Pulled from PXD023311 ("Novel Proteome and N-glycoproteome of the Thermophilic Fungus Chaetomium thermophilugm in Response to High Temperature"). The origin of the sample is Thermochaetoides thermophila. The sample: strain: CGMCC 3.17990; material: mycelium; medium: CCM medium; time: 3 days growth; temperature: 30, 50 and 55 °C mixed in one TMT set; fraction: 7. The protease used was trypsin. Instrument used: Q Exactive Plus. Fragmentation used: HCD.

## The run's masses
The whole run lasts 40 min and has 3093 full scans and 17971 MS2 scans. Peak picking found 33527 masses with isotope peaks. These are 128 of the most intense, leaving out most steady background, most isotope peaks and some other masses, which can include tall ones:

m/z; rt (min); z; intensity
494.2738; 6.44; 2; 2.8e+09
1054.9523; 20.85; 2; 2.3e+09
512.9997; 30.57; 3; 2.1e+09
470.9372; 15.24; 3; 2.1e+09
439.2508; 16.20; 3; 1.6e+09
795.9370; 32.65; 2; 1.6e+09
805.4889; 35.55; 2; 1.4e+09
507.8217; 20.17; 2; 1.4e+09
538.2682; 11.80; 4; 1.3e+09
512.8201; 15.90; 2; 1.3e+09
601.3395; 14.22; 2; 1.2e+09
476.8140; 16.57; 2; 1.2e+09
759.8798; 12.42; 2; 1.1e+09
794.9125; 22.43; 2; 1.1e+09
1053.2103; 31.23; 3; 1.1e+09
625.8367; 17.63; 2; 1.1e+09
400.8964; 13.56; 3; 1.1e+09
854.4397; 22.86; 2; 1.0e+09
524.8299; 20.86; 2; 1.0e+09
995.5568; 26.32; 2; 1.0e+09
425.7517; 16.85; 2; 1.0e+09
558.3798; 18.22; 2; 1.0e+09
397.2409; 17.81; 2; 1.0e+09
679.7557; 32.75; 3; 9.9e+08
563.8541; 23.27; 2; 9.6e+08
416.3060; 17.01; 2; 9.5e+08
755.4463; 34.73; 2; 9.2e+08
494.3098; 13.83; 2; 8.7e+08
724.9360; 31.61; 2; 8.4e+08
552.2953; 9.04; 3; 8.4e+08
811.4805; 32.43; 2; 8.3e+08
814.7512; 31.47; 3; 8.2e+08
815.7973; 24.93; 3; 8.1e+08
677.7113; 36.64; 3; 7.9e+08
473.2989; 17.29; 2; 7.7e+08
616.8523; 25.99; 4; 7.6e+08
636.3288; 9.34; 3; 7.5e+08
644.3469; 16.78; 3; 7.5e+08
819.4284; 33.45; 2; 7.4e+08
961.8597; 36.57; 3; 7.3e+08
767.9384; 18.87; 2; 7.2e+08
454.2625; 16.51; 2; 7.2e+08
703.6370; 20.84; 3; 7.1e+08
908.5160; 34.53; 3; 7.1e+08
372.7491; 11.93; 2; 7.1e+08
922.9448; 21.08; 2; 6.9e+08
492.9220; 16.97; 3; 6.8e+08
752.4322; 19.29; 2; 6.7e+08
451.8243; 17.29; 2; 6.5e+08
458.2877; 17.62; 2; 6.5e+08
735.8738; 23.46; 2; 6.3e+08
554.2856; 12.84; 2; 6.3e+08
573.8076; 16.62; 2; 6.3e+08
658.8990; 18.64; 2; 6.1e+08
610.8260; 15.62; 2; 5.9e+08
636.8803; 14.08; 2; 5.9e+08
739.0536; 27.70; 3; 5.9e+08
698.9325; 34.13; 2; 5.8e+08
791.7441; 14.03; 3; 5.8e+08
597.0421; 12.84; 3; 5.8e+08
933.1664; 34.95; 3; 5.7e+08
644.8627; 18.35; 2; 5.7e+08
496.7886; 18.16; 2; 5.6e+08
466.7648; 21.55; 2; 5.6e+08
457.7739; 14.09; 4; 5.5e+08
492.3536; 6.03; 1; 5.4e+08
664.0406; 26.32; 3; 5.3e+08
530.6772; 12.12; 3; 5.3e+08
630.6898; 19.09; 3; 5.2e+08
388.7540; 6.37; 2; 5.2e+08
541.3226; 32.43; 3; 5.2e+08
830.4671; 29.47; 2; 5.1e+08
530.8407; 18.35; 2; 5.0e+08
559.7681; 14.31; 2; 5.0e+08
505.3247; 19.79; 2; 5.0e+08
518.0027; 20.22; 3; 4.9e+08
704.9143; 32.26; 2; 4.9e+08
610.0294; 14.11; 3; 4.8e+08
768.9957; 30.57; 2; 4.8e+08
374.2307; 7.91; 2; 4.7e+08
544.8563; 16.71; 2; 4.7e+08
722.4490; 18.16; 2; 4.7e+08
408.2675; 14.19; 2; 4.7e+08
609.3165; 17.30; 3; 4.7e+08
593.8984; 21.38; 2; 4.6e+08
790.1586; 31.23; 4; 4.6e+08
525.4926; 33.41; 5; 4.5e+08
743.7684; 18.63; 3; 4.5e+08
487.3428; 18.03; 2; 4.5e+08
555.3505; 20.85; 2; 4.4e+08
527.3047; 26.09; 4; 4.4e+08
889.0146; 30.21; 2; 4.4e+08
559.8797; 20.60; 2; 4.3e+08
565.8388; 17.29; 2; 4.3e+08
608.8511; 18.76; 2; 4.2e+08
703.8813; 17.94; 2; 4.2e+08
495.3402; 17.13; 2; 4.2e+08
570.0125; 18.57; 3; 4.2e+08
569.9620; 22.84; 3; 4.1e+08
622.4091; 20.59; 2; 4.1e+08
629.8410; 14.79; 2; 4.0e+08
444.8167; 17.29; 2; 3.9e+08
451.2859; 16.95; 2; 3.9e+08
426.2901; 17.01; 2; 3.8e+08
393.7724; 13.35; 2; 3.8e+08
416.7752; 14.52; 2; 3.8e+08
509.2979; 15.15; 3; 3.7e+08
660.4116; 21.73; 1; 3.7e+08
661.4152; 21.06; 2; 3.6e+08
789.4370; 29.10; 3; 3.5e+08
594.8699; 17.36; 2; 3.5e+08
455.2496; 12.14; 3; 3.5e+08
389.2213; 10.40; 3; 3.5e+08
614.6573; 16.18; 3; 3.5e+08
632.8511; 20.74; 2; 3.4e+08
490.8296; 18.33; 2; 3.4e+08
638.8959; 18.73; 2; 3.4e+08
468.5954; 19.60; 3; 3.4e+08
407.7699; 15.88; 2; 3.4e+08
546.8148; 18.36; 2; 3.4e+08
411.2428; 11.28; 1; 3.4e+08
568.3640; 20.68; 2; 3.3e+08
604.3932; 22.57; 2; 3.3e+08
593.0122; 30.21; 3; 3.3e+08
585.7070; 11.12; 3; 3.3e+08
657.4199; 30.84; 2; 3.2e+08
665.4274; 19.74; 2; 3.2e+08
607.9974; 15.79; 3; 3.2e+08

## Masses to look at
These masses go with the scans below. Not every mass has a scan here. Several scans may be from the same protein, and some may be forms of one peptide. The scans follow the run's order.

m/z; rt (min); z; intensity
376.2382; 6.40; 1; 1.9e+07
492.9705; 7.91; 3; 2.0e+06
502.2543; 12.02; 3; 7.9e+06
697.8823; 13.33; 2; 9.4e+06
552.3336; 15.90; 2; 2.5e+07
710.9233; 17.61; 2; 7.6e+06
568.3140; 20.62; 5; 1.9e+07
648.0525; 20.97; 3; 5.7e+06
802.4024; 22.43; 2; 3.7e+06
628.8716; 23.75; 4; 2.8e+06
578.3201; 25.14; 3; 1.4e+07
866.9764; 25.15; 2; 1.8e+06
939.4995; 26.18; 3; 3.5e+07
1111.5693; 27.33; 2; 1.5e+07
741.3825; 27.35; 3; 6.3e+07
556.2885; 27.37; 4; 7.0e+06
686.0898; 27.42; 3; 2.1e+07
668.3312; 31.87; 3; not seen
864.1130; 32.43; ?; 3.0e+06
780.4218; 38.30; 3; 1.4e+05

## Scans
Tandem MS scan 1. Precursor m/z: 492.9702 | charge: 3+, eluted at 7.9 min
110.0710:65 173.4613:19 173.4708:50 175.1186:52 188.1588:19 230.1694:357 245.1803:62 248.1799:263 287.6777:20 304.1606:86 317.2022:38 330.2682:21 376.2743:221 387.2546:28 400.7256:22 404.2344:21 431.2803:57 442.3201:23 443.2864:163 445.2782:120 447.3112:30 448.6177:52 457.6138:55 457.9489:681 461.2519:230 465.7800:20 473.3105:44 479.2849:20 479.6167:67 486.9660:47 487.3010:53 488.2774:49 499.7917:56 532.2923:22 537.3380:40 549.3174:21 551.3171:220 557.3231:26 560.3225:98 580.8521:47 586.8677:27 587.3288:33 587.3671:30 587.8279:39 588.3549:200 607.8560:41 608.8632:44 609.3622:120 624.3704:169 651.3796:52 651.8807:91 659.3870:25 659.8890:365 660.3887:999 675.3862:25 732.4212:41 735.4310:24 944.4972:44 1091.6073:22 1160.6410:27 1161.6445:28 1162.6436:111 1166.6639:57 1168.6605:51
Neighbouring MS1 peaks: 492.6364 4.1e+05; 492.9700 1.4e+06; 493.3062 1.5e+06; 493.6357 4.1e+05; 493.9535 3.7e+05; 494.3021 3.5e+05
First choice: (+229.16)-SSQK(+229.16)PDK(+229.16) - 98%
Source protein: OPA3-like protein (CTHT_0054020, G0SBL6, Chaetomium thermophilum)
Peak labels: cleaved tag 230.1694, b1 317.2022, y1 376.2743, b2 404.2344, b4²⁺ 445.2782, y4²⁺ 473.3105, p-H2O³⁺ 486.9660, p-NH3³⁺ 487.3010, b3 532.2923, y5²⁺ 537.3380, b6²⁺ 551.3171, y6²⁺ 580.8521, y3 588.3549

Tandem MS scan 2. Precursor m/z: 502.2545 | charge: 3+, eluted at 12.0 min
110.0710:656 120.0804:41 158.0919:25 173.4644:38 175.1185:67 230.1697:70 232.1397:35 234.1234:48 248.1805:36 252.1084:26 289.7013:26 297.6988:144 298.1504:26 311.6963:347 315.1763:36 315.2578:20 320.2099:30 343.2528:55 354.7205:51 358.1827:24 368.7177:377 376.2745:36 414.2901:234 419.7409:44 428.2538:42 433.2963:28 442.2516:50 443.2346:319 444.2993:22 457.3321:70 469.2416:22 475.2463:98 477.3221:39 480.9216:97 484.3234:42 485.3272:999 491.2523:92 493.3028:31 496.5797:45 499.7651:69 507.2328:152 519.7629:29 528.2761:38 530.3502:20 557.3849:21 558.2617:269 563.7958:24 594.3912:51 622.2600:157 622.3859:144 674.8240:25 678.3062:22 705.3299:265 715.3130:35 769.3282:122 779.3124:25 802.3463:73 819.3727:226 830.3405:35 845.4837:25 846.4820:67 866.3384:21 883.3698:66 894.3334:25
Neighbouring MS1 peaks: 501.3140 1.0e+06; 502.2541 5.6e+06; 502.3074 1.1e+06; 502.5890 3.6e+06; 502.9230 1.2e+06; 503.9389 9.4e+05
First choice: (+229.16)-LAAHNFN(+0.98)GAM(+15.99)GR - 99%
Source protein: Succinyl-CoA:3-ketoacid-coenzyme A transferase (CTHT_0017510, G0S2K1, Chaetomium thermophilum)
Peak labels: Imm-H 110.0710, Imm-F 120.0804, y1-NH3 158.0919, y1 175.1185, cleaved tag 230.1697, y2 232.1397, int(HN) 252.1084, b4²⁺ 311.6963, y3-CH4SO 315.1763, a1 315.2578, b1 343.2528, b5²⁺ 368.7177, b2 414.2901, b6²⁺ 442.2516, y5-CH4SO 443.2346, a3 457.3321, p-CH4SO³⁺ 480.9216, b3 485.3272, b7-NH3²⁺ 491.2523, p-NH3³⁺ 496.5797, b7²⁺ 499.7651, y5 507.2328, b8-NH3²⁺ 519.7629, b8²⁺ 528.2761, y6-CH4SO 558.2617, b9²⁺ 563.7958, a4 594.3912, y6 622.2600, b4 622.3859, y7-CH4SO 705.3299, y7 769.3282, y8-CH4SO 819.3727, y8-NH3 866.3384, y8 883.3698

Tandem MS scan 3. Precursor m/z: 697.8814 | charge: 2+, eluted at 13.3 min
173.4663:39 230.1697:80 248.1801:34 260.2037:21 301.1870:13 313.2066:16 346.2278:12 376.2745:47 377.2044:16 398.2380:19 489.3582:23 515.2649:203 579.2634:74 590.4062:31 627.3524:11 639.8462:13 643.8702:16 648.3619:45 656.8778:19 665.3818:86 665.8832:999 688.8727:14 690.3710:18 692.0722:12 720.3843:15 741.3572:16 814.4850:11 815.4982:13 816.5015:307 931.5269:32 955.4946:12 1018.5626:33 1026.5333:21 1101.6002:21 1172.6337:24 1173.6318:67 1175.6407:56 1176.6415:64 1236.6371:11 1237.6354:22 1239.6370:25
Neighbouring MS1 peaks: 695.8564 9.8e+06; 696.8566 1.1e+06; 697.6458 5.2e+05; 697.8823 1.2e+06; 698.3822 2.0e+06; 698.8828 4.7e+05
First choice: (+229.16)-M(+15.99)SDPETLK(+229.16) - 99%
Source protein: Putative hmp1 protein (CTHT_0051240, G0SDC0, Chaetomium thermophilum)
Peak labels: cleaved tag 230.1697, y1 376.2745, b1 377.2044, y2 489.3582, b3-CH4SO 515.2649, b3 579.2634, y3 590.4062, p-CH4SO²⁺ 665.8832, p-H2O²⁺ 688.8727, b5-CH4SO 741.3572, y5 816.5015, y6 931.5269, b7-CH4SO 955.4946, y7 1018.5626

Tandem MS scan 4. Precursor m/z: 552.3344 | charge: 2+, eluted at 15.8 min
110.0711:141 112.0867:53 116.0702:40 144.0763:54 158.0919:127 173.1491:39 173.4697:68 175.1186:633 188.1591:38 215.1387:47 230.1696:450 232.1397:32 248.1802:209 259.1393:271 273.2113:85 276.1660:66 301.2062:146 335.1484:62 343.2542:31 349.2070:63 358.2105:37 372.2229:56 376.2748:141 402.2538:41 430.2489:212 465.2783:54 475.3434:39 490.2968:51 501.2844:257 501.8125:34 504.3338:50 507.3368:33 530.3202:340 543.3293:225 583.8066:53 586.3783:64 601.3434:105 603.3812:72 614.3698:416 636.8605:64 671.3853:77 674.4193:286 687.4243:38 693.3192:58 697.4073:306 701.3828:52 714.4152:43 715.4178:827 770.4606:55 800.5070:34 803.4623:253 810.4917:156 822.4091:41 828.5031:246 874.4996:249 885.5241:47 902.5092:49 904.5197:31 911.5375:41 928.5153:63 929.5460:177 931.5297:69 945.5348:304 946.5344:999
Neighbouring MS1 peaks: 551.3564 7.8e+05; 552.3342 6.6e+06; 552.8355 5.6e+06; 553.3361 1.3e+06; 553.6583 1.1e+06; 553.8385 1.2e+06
First choice: (+229.16)-AEALTITR - 99%
Source protein: Putative hmp1 protein (CTHT_0051240, G0SDC0, Chaetomium thermophilum)
Peak labels: Imm-R-NH3 112.0867, y1-NH3 158.0919, y1 175.1186, int(LT) 215.1387, cleaved tag 230.1696, y2-NH3 259.1393, a1 273.2113, y2 276.1660, b1 301.2062, y3-NH3 372.2229, a2 402.2538, b2 430.2489, y4 490.2968, b3 501.2844, p-H2O²⁺ 543.3293, a4 586.3783, y5 603.3812, b4 614.3698, y6 674.4193, a5 687.4243, b5-H2O 697.4073, b5 715.4178, a6 800.5070, y7 803.4623, b6-H2O 810.4917, b6 828.5031, b7-H2O 911.5375, b7 929.5460

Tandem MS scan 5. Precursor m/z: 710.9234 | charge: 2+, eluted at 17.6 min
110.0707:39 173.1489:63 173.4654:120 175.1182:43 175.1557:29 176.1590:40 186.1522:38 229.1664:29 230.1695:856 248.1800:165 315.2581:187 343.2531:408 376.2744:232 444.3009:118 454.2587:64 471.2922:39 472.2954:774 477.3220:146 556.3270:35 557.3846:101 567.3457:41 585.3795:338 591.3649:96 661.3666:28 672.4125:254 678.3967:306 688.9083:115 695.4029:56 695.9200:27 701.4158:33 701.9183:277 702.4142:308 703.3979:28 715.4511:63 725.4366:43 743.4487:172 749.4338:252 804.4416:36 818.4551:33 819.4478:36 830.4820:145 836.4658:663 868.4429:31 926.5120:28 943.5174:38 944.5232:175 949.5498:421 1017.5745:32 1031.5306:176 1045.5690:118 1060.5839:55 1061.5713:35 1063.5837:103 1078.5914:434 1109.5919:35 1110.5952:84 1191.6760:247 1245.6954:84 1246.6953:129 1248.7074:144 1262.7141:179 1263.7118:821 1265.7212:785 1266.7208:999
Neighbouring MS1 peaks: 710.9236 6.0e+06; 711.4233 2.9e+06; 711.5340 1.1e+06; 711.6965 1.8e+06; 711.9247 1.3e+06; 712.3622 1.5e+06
First choice: (+229.16)-LEISASNTK(+229.16) - 99%
Source protein: Peptide hydrolase (CTHT_0068250, G0SH07, Chaetomium thermophilum)
Peak labels: cleaved tag 230.1695, a1 315.2581, b1 343.2531, y1 376.2744, a2 444.3009, b2 472.2954, y2 477.3220, a3 557.3846, b3 585.3795, y3 591.3649, y4-NH3 661.3666, b4 672.4125, y4 678.3967, p-H2O²⁺ 701.9183, p-NH3²⁺ 702.4142, a5 715.4511, b5-H2O 725.4366, b5 743.4487, y5 749.4338, y6-H2O 818.4551, b6 830.4820, y6 836.4658, b7-H2O 926.5120, b7 944.5232, y7 949.5498, a8 1017.5745, b8 1045.5690, y8-H2O 1060.5839, y8-NH3 1061.5713, y8 1078.5914

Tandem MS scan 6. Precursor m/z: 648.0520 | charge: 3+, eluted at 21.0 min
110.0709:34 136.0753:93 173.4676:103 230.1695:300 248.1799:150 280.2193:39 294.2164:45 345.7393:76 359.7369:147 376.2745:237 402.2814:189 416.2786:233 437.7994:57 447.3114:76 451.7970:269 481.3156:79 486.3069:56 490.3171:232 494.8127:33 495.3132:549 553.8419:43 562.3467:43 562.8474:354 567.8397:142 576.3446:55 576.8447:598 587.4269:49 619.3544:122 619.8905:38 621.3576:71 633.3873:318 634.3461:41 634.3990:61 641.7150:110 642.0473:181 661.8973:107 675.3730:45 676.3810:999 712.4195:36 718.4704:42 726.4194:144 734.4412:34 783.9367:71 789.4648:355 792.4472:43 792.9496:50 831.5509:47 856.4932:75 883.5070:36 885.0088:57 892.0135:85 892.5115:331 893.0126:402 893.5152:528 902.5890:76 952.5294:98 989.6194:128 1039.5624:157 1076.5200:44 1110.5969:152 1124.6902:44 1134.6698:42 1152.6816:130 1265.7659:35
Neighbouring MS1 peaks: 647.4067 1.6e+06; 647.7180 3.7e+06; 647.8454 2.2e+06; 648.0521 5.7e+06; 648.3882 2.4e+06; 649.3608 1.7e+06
First choice: (+229.16)-K(+229.16)MIASYIGENK(+229.16) selected as M+1 - 99%
Source protein: Succinyl-CoA:3-ketoacid-coenzyme A transferase (CTHT_0017510, G0S2K1, Chaetomium thermophilum)
Peak labels: Imm-Y 136.0753, cleaved tag 230.1695, b1²⁺ 294.2164, b2²⁺ 359.7369, y1 376.2745, b3²⁺ 416.2786, b4²⁺ 451.7970, b5-H2O²⁺ 486.3069, y2 490.3171, b5²⁺ 495.3132, b6-H2O²⁺ 567.8397, b6²⁺ 576.8447, b1 587.4269, y3 619.3544, b7²⁺ 633.3873, p-H2O³⁺ 641.7150, p-NH3³⁺ 642.0473, b8²⁺ 661.8973, y4 676.3810, b2 718.4704, b9²⁺ 726.4194, y5 789.4648, b3 831.5509, b4 902.5890, y6 952.5294, b5 989.6194, y7 1039.5624, y8 1110.5969, a6 1124.6902, b6-H2O 1134.6698, b6 1152.6816, b7 1265.7659

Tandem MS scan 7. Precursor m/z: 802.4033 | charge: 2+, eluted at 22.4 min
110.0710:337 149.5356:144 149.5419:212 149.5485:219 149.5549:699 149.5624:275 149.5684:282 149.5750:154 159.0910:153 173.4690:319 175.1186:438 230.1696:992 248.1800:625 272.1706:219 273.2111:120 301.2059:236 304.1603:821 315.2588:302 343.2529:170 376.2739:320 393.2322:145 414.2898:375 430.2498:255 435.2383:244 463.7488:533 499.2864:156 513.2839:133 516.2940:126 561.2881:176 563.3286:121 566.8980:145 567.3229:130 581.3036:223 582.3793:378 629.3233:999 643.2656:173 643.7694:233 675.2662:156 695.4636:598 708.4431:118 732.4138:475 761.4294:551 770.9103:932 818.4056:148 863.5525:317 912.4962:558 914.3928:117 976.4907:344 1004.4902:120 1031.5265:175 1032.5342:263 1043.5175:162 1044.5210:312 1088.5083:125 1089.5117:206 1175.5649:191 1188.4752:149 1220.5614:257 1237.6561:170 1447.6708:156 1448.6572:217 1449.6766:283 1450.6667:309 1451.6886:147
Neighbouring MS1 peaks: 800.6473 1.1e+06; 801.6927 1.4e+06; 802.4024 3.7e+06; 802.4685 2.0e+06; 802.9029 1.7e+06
First choice: (+229.16)-AEMPTEAEMLPR - 75%; or another sequence or form - 25%
Source protein: Large ribosomal subunit protein mL60 (CTHT_0022630, G0S4F5, Chaetomium thermophilum), if the peptide is right
Peak labels: y1 175.1186, cleaved tag 230.1696, y2 272.1706, a1 273.2111, b1 301.2059, b2 430.2498, y4 516.2940, b3 561.2881, y9 1043.5175, b8 1088.5083

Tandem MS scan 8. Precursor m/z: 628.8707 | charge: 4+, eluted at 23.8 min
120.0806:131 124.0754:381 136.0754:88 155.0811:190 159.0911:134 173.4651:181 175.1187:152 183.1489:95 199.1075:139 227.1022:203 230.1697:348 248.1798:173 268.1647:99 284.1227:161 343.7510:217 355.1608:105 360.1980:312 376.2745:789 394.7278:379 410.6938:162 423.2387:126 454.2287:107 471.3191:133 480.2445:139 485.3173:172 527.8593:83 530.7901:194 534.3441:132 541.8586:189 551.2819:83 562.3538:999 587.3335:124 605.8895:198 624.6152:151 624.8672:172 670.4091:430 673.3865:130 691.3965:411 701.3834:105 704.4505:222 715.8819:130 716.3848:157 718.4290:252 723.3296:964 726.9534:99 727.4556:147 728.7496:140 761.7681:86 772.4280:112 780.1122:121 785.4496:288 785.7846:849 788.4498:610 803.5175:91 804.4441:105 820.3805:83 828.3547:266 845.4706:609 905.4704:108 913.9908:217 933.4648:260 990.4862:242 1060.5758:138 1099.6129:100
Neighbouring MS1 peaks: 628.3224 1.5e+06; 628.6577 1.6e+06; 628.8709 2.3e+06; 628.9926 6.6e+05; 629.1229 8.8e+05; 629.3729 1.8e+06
First choice: (+229.16)-VK(+229.16)PWIQEIPMK(+229.16)DANR - 99%
Source protein: alcohol dehydrogenase (NADP(+)) (CTHT_0000590, G0RYU3, Chaetomium thermophilum)
Peak labels: Imm-W 159.0911, y1 175.1187, cleaved tag 230.1697, b2²⁺ 343.7510, y3 360.1980, b4²⁺ 485.3173, y7²⁺ 530.7901, b5²⁺ 541.8586, y8²⁺ 587.3335, b6²⁺ 605.8895, p-NH3⁴⁺ 624.6152, p-NH3⁴⁺ iso1 624.8672, b7²⁺ 670.4091, int(PMK(+229.16)D) 701.3834, y10²⁺ 715.8819, y10²⁺ iso1 716.3848, b12³⁺ 718.4290, b8²⁺ 726.9534, b8²⁺ iso1 727.4556, y14³⁺ 728.7496, y11²⁺ 772.4280, y13-NH3²⁺ 905.4704, y13²⁺ 913.9908, y7 1060.5758

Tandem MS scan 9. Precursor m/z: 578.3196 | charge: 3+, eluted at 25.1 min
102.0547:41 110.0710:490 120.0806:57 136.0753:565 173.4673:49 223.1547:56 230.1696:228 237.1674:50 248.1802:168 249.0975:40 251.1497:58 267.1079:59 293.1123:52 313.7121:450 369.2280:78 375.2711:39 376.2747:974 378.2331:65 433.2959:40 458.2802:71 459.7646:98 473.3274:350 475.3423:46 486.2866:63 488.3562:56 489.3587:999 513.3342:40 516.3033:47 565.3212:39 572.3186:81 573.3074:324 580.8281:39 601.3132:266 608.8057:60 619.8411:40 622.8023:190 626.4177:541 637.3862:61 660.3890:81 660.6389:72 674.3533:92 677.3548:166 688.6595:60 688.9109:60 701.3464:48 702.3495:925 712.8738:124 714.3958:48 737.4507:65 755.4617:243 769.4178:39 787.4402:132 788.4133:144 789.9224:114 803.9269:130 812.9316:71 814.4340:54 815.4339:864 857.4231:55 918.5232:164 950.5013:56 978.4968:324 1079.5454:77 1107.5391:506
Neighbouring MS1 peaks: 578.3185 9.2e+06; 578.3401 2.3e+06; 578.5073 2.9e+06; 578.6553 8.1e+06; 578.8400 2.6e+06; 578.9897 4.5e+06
First choice: (+229.16)-LDDEIYEHLK(+229.16) - 99%
Source protein: Protein PBDC1 homolog (CTHT_0018130, G0S2Q9, Chaetomium thermophilum)
Peak labels: Imm-E 102.0547, Imm-H 110.0710, Imm-Y 136.0753, int(HL-CO) 223.1547, cleaved tag 230.1696, int(EH-H2O) 249.0975, int(HL) 251.1497, int(EH) 267.1079, int(YE) 293.1123, y3²⁺ 313.7121, y4-H2O²⁺ 369.2280, y1 376.2747, y4²⁺ 378.2331, b2 458.2802, y5²⁺ 459.7646, y2 489.3587, y6²⁺ 516.3033, p-H2O³⁺ 572.3186, b3 573.3074, y7²⁺ 580.8281, b8²⁺ 622.8023, y3 626.4177, a4 674.3533, b4 702.3495, y4-H2O 737.4507, y4 755.4617, a5 787.4402, b5 815.4339, y5 918.5232, a6 950.5013, b6 978.4968, a7 1079.5454, b7 1107.5391

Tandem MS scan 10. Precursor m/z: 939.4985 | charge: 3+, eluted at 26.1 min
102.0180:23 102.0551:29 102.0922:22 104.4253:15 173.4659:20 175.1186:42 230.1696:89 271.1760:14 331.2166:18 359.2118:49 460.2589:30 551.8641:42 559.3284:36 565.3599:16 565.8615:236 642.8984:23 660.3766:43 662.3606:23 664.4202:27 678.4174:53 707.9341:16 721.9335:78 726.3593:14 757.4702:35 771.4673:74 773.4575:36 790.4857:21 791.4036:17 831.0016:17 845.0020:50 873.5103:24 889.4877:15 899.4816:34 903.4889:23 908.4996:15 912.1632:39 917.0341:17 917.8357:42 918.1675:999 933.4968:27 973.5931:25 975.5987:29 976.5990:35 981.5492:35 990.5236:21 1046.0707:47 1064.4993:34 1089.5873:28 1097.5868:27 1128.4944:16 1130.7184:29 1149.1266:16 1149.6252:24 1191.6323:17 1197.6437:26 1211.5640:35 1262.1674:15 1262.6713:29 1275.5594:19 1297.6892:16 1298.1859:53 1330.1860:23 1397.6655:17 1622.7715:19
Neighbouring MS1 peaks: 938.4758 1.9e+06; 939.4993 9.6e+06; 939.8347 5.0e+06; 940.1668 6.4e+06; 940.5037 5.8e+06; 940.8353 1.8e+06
First choice: (+229.16)-ETVTLK(+229.16)PGASVFGSEESFGM(+15.99)IR - 99%
Source protein: Succinyl-CoA:3-ketoacid-coenzyme A transferase (CTHT_0017510, G0S2K1, Chaetomium thermophilum)
Peak labels: Imm-E 102.0551, y1 175.1186, cleaved tag 230.1696, y2-NH3 271.1760, a1 331.2166, b1 359.2118, b2 460.2589, b3 559.3284, b6²⁺ 565.8615, b8²⁺ 642.8984, b4 660.3766, y6-CH4SO 662.3606, b9²⁺ 678.4174, b10²⁺ 721.9335, y6 726.3593, b11²⁺ 771.4673, b5 773.4575, y7-CH4SO 791.4036, b12²⁺ 845.0020, b13²⁺ 873.5103, b14²⁺ 917.0341, p-CH4SO³⁺ 918.1675, p-H2O³⁺ 933.4968, b15²⁺ 981.5492, b16²⁺ 1046.0707, y10-CH4SO 1064.4993, b17²⁺ 1089.5873, y10 1128.4944, b6 1130.7184, b19²⁺ 1191.6323, y11-CH4SO 1211.5640, y11 1275.5594, y13-CH4SO 1397.6655, y16-CH4SO 1622.7715

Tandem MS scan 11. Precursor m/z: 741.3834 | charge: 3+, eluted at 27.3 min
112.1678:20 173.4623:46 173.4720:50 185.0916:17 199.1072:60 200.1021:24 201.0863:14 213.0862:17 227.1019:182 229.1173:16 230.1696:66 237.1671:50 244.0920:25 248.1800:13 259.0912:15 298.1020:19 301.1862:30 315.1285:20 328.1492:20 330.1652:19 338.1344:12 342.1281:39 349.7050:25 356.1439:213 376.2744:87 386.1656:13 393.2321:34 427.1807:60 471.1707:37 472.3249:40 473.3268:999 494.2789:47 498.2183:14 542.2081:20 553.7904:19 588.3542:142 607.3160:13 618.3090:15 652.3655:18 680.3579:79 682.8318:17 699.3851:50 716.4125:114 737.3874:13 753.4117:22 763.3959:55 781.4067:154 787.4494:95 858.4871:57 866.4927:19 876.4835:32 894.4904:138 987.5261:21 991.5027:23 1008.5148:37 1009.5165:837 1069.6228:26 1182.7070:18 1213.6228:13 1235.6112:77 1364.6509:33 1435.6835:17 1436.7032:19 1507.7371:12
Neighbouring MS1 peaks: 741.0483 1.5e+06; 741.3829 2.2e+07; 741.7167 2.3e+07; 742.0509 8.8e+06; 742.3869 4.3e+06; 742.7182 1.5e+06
First choice: (+229.16)-YTWTLDPEEAAQDPK(+229.16) - 99%
Source protein: Succinyl-CoA:3-ketoacid-coenzyme A transferase (CTHT_0017510, G0S2K1, Chaetomium thermophilum)
Peak labels: int(DP-CO) 185.0916, int(PE-CO) 199.1072, int(AQ) 200.1021, int(EA) 201.0863, int(DP) 213.0862, int(PE) 227.1019, int(LD) 229.1173, cleaved tag 230.1696, y2²⁺ 237.1671, int(QD) 244.0920, int(EE) 259.0912, int(AQD) 315.1285, int(TLD) 330.1652, int(PEE-H2O) 338.1344, int(DPE) 342.1281, y4-H2O²⁺ 349.7050, int(PEE) 356.1439, y1 376.2744, int(AAQD) 386.1656, b1 393.2321, int(PEEA) 427.1807, int(DPEE) 471.1707, y2 473.3268, b2 494.2789, int(PEEAA) 498.2183, y3 588.3542, y9²⁺ 607.3160, a3 652.3655, b3 680.3579, y4-NH3 699.3851, y4 716.4125, a4 753.4117, b4-H2O 763.3959, b4 781.4067, y5 787.4494, y6 858.4871, a5 866.4927, b5-H2O 876.4835, b5 894.4904, y7 987.5261, b6-H2O 991.5027, b6 1009.5165, y9 1213.6228, b8 1235.6112, b9 1364.6509, b10 1435.6835

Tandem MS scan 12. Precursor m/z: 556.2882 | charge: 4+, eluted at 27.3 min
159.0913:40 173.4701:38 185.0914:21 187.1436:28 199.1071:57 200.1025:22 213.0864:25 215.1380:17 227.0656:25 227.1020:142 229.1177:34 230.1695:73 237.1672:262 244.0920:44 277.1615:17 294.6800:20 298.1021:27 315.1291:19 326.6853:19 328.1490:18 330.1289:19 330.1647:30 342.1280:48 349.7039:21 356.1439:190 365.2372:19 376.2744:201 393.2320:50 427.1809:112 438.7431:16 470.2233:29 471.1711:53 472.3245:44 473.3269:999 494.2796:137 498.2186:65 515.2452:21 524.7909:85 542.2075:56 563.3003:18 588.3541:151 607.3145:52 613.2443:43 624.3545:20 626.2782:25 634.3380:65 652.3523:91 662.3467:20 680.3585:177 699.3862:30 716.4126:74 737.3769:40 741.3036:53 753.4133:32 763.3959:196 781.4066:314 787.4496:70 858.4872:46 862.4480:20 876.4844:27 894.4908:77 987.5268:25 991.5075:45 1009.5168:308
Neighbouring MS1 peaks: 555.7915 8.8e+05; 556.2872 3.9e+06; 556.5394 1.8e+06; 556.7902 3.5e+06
The same neutral mass as scan 11, in a different charge state and at about the same time. The peaks in common include scan 11's y2, y2²⁺, y3, y4, y5, y6, y7 and y9²⁺.
First choice: (+229.16)-YTWTLDPEEAAQDPK(+229.16) - 99%
Source protein: Succinyl-CoA:3-ketoacid-coenzyme A transferase (CTHT_0017510, G0S2K1, Chaetomium thermophilum)
Peak labels: Imm-W 159.0913, int(DP-CO) 185.0914, int(TL-CO) 187.1436, int(PE-CO) 199.1071, int(AQ) 200.1025, int(DP) 213.0864, int(TL) 215.1380, int(PE) 227.1020, int(LD) 229.1177, cleaved tag 230.1695, y2²⁺ 237.1672, int(QD) 244.0920, y3²⁺ 294.6800, int(AQD) 315.1291, int(EEA) 330.1289, int(TLD) 330.1647, int(DPE) 342.1280, y4-H2O²⁺ 349.7039, int(PEE) 356.1439, a1 365.2372, y1 376.2744, b1 393.2320, int(PEEA) 427.1809, int(DPEE) 471.1711, y2 473.3269, b2 494.2796, int(PEEAA) 498.2186, y3 588.3541, y9²⁺ 607.3145, int(PEEAAQ) 626.2782, b3-H2O 662.3467, b3 680.3585, y4-NH3 699.3862, y4 716.4126, a4 753.4133, b4-H2O 763.3959, b4 781.4066, y5 787.4496, y6 858.4872, b5-H2O 876.4844, b5 894.4908, y7 987.5268, b6-H2O 991.5075, b6 1009.5168

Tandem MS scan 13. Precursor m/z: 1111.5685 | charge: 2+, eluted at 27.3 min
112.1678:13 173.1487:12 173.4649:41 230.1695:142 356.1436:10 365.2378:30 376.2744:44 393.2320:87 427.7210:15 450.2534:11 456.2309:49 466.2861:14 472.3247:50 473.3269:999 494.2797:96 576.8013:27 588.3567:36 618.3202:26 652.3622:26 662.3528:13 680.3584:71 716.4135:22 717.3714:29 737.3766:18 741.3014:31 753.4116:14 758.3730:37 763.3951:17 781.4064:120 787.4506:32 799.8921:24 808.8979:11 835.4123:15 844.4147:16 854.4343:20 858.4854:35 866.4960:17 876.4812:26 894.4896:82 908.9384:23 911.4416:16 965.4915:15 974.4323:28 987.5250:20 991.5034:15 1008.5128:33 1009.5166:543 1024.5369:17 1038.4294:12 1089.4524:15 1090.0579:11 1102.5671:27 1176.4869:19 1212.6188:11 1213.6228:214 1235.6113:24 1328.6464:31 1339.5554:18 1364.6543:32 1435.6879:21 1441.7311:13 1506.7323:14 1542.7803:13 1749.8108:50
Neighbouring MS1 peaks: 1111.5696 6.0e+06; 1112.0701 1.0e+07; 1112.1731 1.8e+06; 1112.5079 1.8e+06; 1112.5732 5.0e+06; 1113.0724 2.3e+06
Same neutral mass as scan 12, at another charge and at about the same time. Shared peaks include that scan's b6, y1, y2, y3, y4, y5, y6 and y7.
First choice: (+229.16)-YTWTLDPEEAAQDPK(+229.16) - 99%
Source protein: Succinyl-CoA:3-ketoacid-coenzyme A transferase (CTHT_0017510, G0S2K1, Chaetomium thermophilum)
Peak labels: cleaved tag 230.1695, int(PEE) 356.1436, a1 365.2378, y1 376.2744, b1 393.2320, a2 466.2861, y2 473.3269, b2 494.2797, y3 588.3567, a3 652.3622, b3-H2O 662.3528, b3 680.3584, y4 716.4135, a4 753.4116, b4-H2O 763.3951, b4 781.4064, y5 787.4506, y6 858.4854, a5 866.4960, b5-H2O 876.4812, b5 894.4896, y7 987.5250, b6-H2O 991.5034, b6 1009.5166, p-H2O²⁺ 1102.5671, y9 1213.6228, b8 1235.6113, y10 1328.6464, b9 1364.6543, b10 1435.6879, y11 1441.7311, b11 1506.7323, y12 1542.7803, b13 1749.8108

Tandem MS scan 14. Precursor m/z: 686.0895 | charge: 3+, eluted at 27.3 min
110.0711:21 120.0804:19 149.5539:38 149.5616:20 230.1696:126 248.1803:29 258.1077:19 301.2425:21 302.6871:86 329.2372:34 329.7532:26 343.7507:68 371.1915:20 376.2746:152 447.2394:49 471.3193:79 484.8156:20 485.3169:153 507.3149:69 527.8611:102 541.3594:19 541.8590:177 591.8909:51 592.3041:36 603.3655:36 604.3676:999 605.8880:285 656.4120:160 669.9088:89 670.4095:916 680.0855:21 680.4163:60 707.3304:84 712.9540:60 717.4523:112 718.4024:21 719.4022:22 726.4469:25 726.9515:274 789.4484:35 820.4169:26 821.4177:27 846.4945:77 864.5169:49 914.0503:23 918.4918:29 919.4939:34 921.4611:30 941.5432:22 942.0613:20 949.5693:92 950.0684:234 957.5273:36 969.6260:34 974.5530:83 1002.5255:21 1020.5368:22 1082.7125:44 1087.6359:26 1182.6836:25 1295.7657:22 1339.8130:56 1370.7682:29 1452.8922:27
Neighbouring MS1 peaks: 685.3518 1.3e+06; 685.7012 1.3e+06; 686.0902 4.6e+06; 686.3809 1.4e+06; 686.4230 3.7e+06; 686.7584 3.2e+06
Relative to scan 8, this peptide measures about 456.21 Da lighter. Recurring here: that scan's b2²⁺, b4²⁺, b5²⁺, b6²⁺, b7²⁺ and b8²⁺. Moved by the same mass, divided by the ion's charge: that scan's y7 to 604.3676 (y3 here), y7²⁺ to 302.6871 (y3²⁺ here).
First choice: (+229.16)-VK(+229.16)PWIQEIPMK(+229.16) - 99%
Source protein: alcohol dehydrogenase (NADP(+)) (CTHT_0000590, G0RYU3, Chaetomium thermophilum)
Peak labels: cleaved tag 230.1696, int(QE) 258.1077, a1 301.2425, y3²⁺ 302.6871, b1 329.2372, b2²⁺ 343.7507, int(IQE) 371.1915, y1 376.2746, b4²⁺ 485.3169, y2 507.3149, b5²⁺ 541.8590, y3 604.3676, b6²⁺ 605.8880, b7²⁺ 670.4095, p-H2O³⁺ 680.0855, p-NH3³⁺ 680.4163, y4 717.4523, b8²⁺ 726.9515, y5 846.4945, y10²⁺ 864.5169, y6-NH3 957.5273, b4 969.6260, y6 974.5530, b5 1082.7125, y7 1087.6359, b7 1339.8130, y9 1370.7682, b8 1452.8922

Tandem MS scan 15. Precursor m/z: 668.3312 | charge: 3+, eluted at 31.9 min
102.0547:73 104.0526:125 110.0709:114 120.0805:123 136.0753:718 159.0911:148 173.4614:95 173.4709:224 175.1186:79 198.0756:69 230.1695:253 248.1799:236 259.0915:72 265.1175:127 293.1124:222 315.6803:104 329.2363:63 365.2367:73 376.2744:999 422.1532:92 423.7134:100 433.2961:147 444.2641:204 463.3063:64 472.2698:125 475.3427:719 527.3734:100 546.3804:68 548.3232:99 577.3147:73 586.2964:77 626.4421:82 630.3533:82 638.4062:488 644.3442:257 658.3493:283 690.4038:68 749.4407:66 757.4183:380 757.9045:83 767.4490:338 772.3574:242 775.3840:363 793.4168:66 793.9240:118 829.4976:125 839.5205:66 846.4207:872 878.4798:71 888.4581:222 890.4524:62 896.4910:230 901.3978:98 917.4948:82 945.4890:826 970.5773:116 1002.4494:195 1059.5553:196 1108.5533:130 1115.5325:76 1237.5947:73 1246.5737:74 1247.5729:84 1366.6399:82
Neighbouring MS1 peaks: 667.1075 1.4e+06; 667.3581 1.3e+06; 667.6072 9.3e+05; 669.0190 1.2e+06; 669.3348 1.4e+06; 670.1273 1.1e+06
First choice: (+229.16)-QNWVMLTEGEYTFR - 99%
Source protein: beta-glucosidase (CTHT_0010430, G0S0L4, Chaetomium thermophilum)
Peak labels: Imm-E 102.0547, Imm-M 104.0526, Imm-F 120.0805, Imm-Y 136.0753, Imm-W 159.0911, y1 175.1186, cleaved tag 230.1695, b2 472.2698, y4 586.2964, a3 630.3533, b3 658.3493, b4 757.4183, y6 772.3574, b5 888.4581, y7 901.3978, y8 1002.4494, y9 1115.5325, y10 1246.5737, y10 iso1 1247.5729

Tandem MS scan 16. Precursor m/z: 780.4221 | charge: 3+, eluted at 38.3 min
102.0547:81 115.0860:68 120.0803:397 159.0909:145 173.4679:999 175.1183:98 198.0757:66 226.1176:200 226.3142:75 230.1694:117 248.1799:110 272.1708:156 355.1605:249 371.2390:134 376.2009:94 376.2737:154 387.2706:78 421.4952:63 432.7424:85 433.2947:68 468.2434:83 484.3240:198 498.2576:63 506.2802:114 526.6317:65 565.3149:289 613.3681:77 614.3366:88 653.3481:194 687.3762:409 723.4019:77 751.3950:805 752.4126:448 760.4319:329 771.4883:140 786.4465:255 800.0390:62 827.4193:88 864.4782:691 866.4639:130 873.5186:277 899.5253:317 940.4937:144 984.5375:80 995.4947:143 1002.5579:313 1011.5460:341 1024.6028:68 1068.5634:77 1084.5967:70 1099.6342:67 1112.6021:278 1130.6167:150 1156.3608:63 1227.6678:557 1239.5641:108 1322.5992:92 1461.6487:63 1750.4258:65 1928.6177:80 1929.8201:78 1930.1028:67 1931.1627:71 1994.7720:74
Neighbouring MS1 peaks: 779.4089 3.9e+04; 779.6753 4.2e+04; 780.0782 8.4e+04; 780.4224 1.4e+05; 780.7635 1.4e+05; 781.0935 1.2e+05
First choice: (+229.16)-STFWLFTPQEIFEIVPR - 99%
Source protein: Putative vacuolar protein sorting-associated protein (CTHT_0023300, G0S4R9, Chaetomium thermophilum)
Peak labels: Imm-E 102.0547, Imm-F 120.0803, Imm-W 159.0909, y1 175.1183, int(PQ) 226.1176, cleaved tag 230.1694, y2 272.1708, int(PQE) 355.1605, y3 371.2390, int(PQEI) 468.2434, y4 484.3240, b3 565.3149, y5 613.3681, y10²⁺ 614.3366, a4 723.4019, b4 751.3950, y6 760.4319, b5 864.4782, y7 873.5186, y8 1002.5579, b6 1011.5460, a7 1084.5967, b7 1112.6021, y9 1130.6167, y10 1227.6678

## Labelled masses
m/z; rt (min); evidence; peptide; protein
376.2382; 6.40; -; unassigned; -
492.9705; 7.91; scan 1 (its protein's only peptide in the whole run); (+229.16)-SSQK(+229.16)PDK(+229.16); OPA3-like protein (G0SBL6) (rests on one peptide)
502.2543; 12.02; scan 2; (+229.16)-LAAHNFN(+0.98)GAM(+15.99)GR; Succinyl-CoA:3-ketoacid-coenzyme A transferase (G0S2K1)
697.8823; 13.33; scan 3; (+229.16)-M(+15.99)SDPETLK(+229.16); Putative hmp1 protein (G0SDC0)
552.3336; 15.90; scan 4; (+229.16)-AEALTITR; Putative hmp1 protein (G0SDC0)
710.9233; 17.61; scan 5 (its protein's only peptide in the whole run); (+229.16)-LEISASNTK(+229.16); Peptide hydrolase (G0SH07) (rests on one peptide)
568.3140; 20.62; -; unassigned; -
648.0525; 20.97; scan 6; (+229.16)-K(+229.16)MIASYIGENK(+229.16) selected as M+1; Succinyl-CoA:3-ketoacid-coenzyme A transferase (G0S2K1)
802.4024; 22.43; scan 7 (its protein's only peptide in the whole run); (+229.16)-AEMPTEAEMLPR (uncertain); Large ribosomal subunit protein mL60 (G0S4F5), if the peptide is right (rests on one peptide)
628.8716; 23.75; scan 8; (+229.16)-VK(+229.16)PWIQEIPMK(+229.16)DANR; alcohol dehydrogenase (NADP(+)) (G0RYU3)
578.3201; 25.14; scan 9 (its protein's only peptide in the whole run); (+229.16)-LDDEIYEHLK(+229.16); Protein PBDC1 homolog (G0S2Q9) (rests on one peptide)
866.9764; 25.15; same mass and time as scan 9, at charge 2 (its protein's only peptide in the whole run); (+229.16)-LDDEIYEHLK(+229.16); Protein PBDC1 homolog (G0S2Q9) (rests on one peptide)
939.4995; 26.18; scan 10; (+229.16)-ETVTLK(+229.16)PGASVFGSEESFGM(+15.99)IR; Succinyl-CoA:3-ketoacid-coenzyme A transferase (G0S2K1)
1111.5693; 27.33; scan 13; (+229.16)-YTWTLDPEEAAQDPK(+229.16); Succinyl-CoA:3-ketoacid-coenzyme A transferase (G0S2K1)
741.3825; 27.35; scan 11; (+229.16)-YTWTLDPEEAAQDPK(+229.16); Succinyl-CoA:3-ketoacid-coenzyme A transferase (G0S2K1)
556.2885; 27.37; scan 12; (+229.16)-YTWTLDPEEAAQDPK(+229.16); Succinyl-CoA:3-ketoacid-coenzyme A transferase (G0S2K1)
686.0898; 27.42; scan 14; (+229.16)-VK(+229.16)PWIQEIPMK(+229.16); alcohol dehydrogenase (NADP(+)) (G0RYU3)
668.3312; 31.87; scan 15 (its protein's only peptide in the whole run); (+229.16)-QNWVMLTEGEYTFR; beta-glucosidase (G0S0L4) (rests on one peptide)
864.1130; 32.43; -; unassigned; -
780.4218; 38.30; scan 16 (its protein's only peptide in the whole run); (+229.16)-STFWLFTPQEIFEIVPR; Putative vacuolar protein sorting-associated protein (G0S4R9) (rests on one peptide)

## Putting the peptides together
- Scans 2, 6, 10, 11, 12 and 13: 4 peptides of Succinyl-CoA:3-ketoacid-coenzyme A transferase (CTHT_0017510, G0S2K1, Chaetomium thermophilum). These scans cover residues 110-120, 225-236, 281-295 and 376-397 of its 523 residues.
- Scans 3 and 4: 2 peptides of Putative hmp1 protein (CTHT_0051240, G0SDC0, Chaetomium thermophilum). These scans cover residues 85-92 and 267-274 of its 644 residues.
- Scans 8 and 14: 2 peptides of alcohol dehydrogenase (NADP(+)) (CTHT_0000590, G0RYU3, Chaetomium thermophilum). These scans cover residues 327-341 of its 367 residues.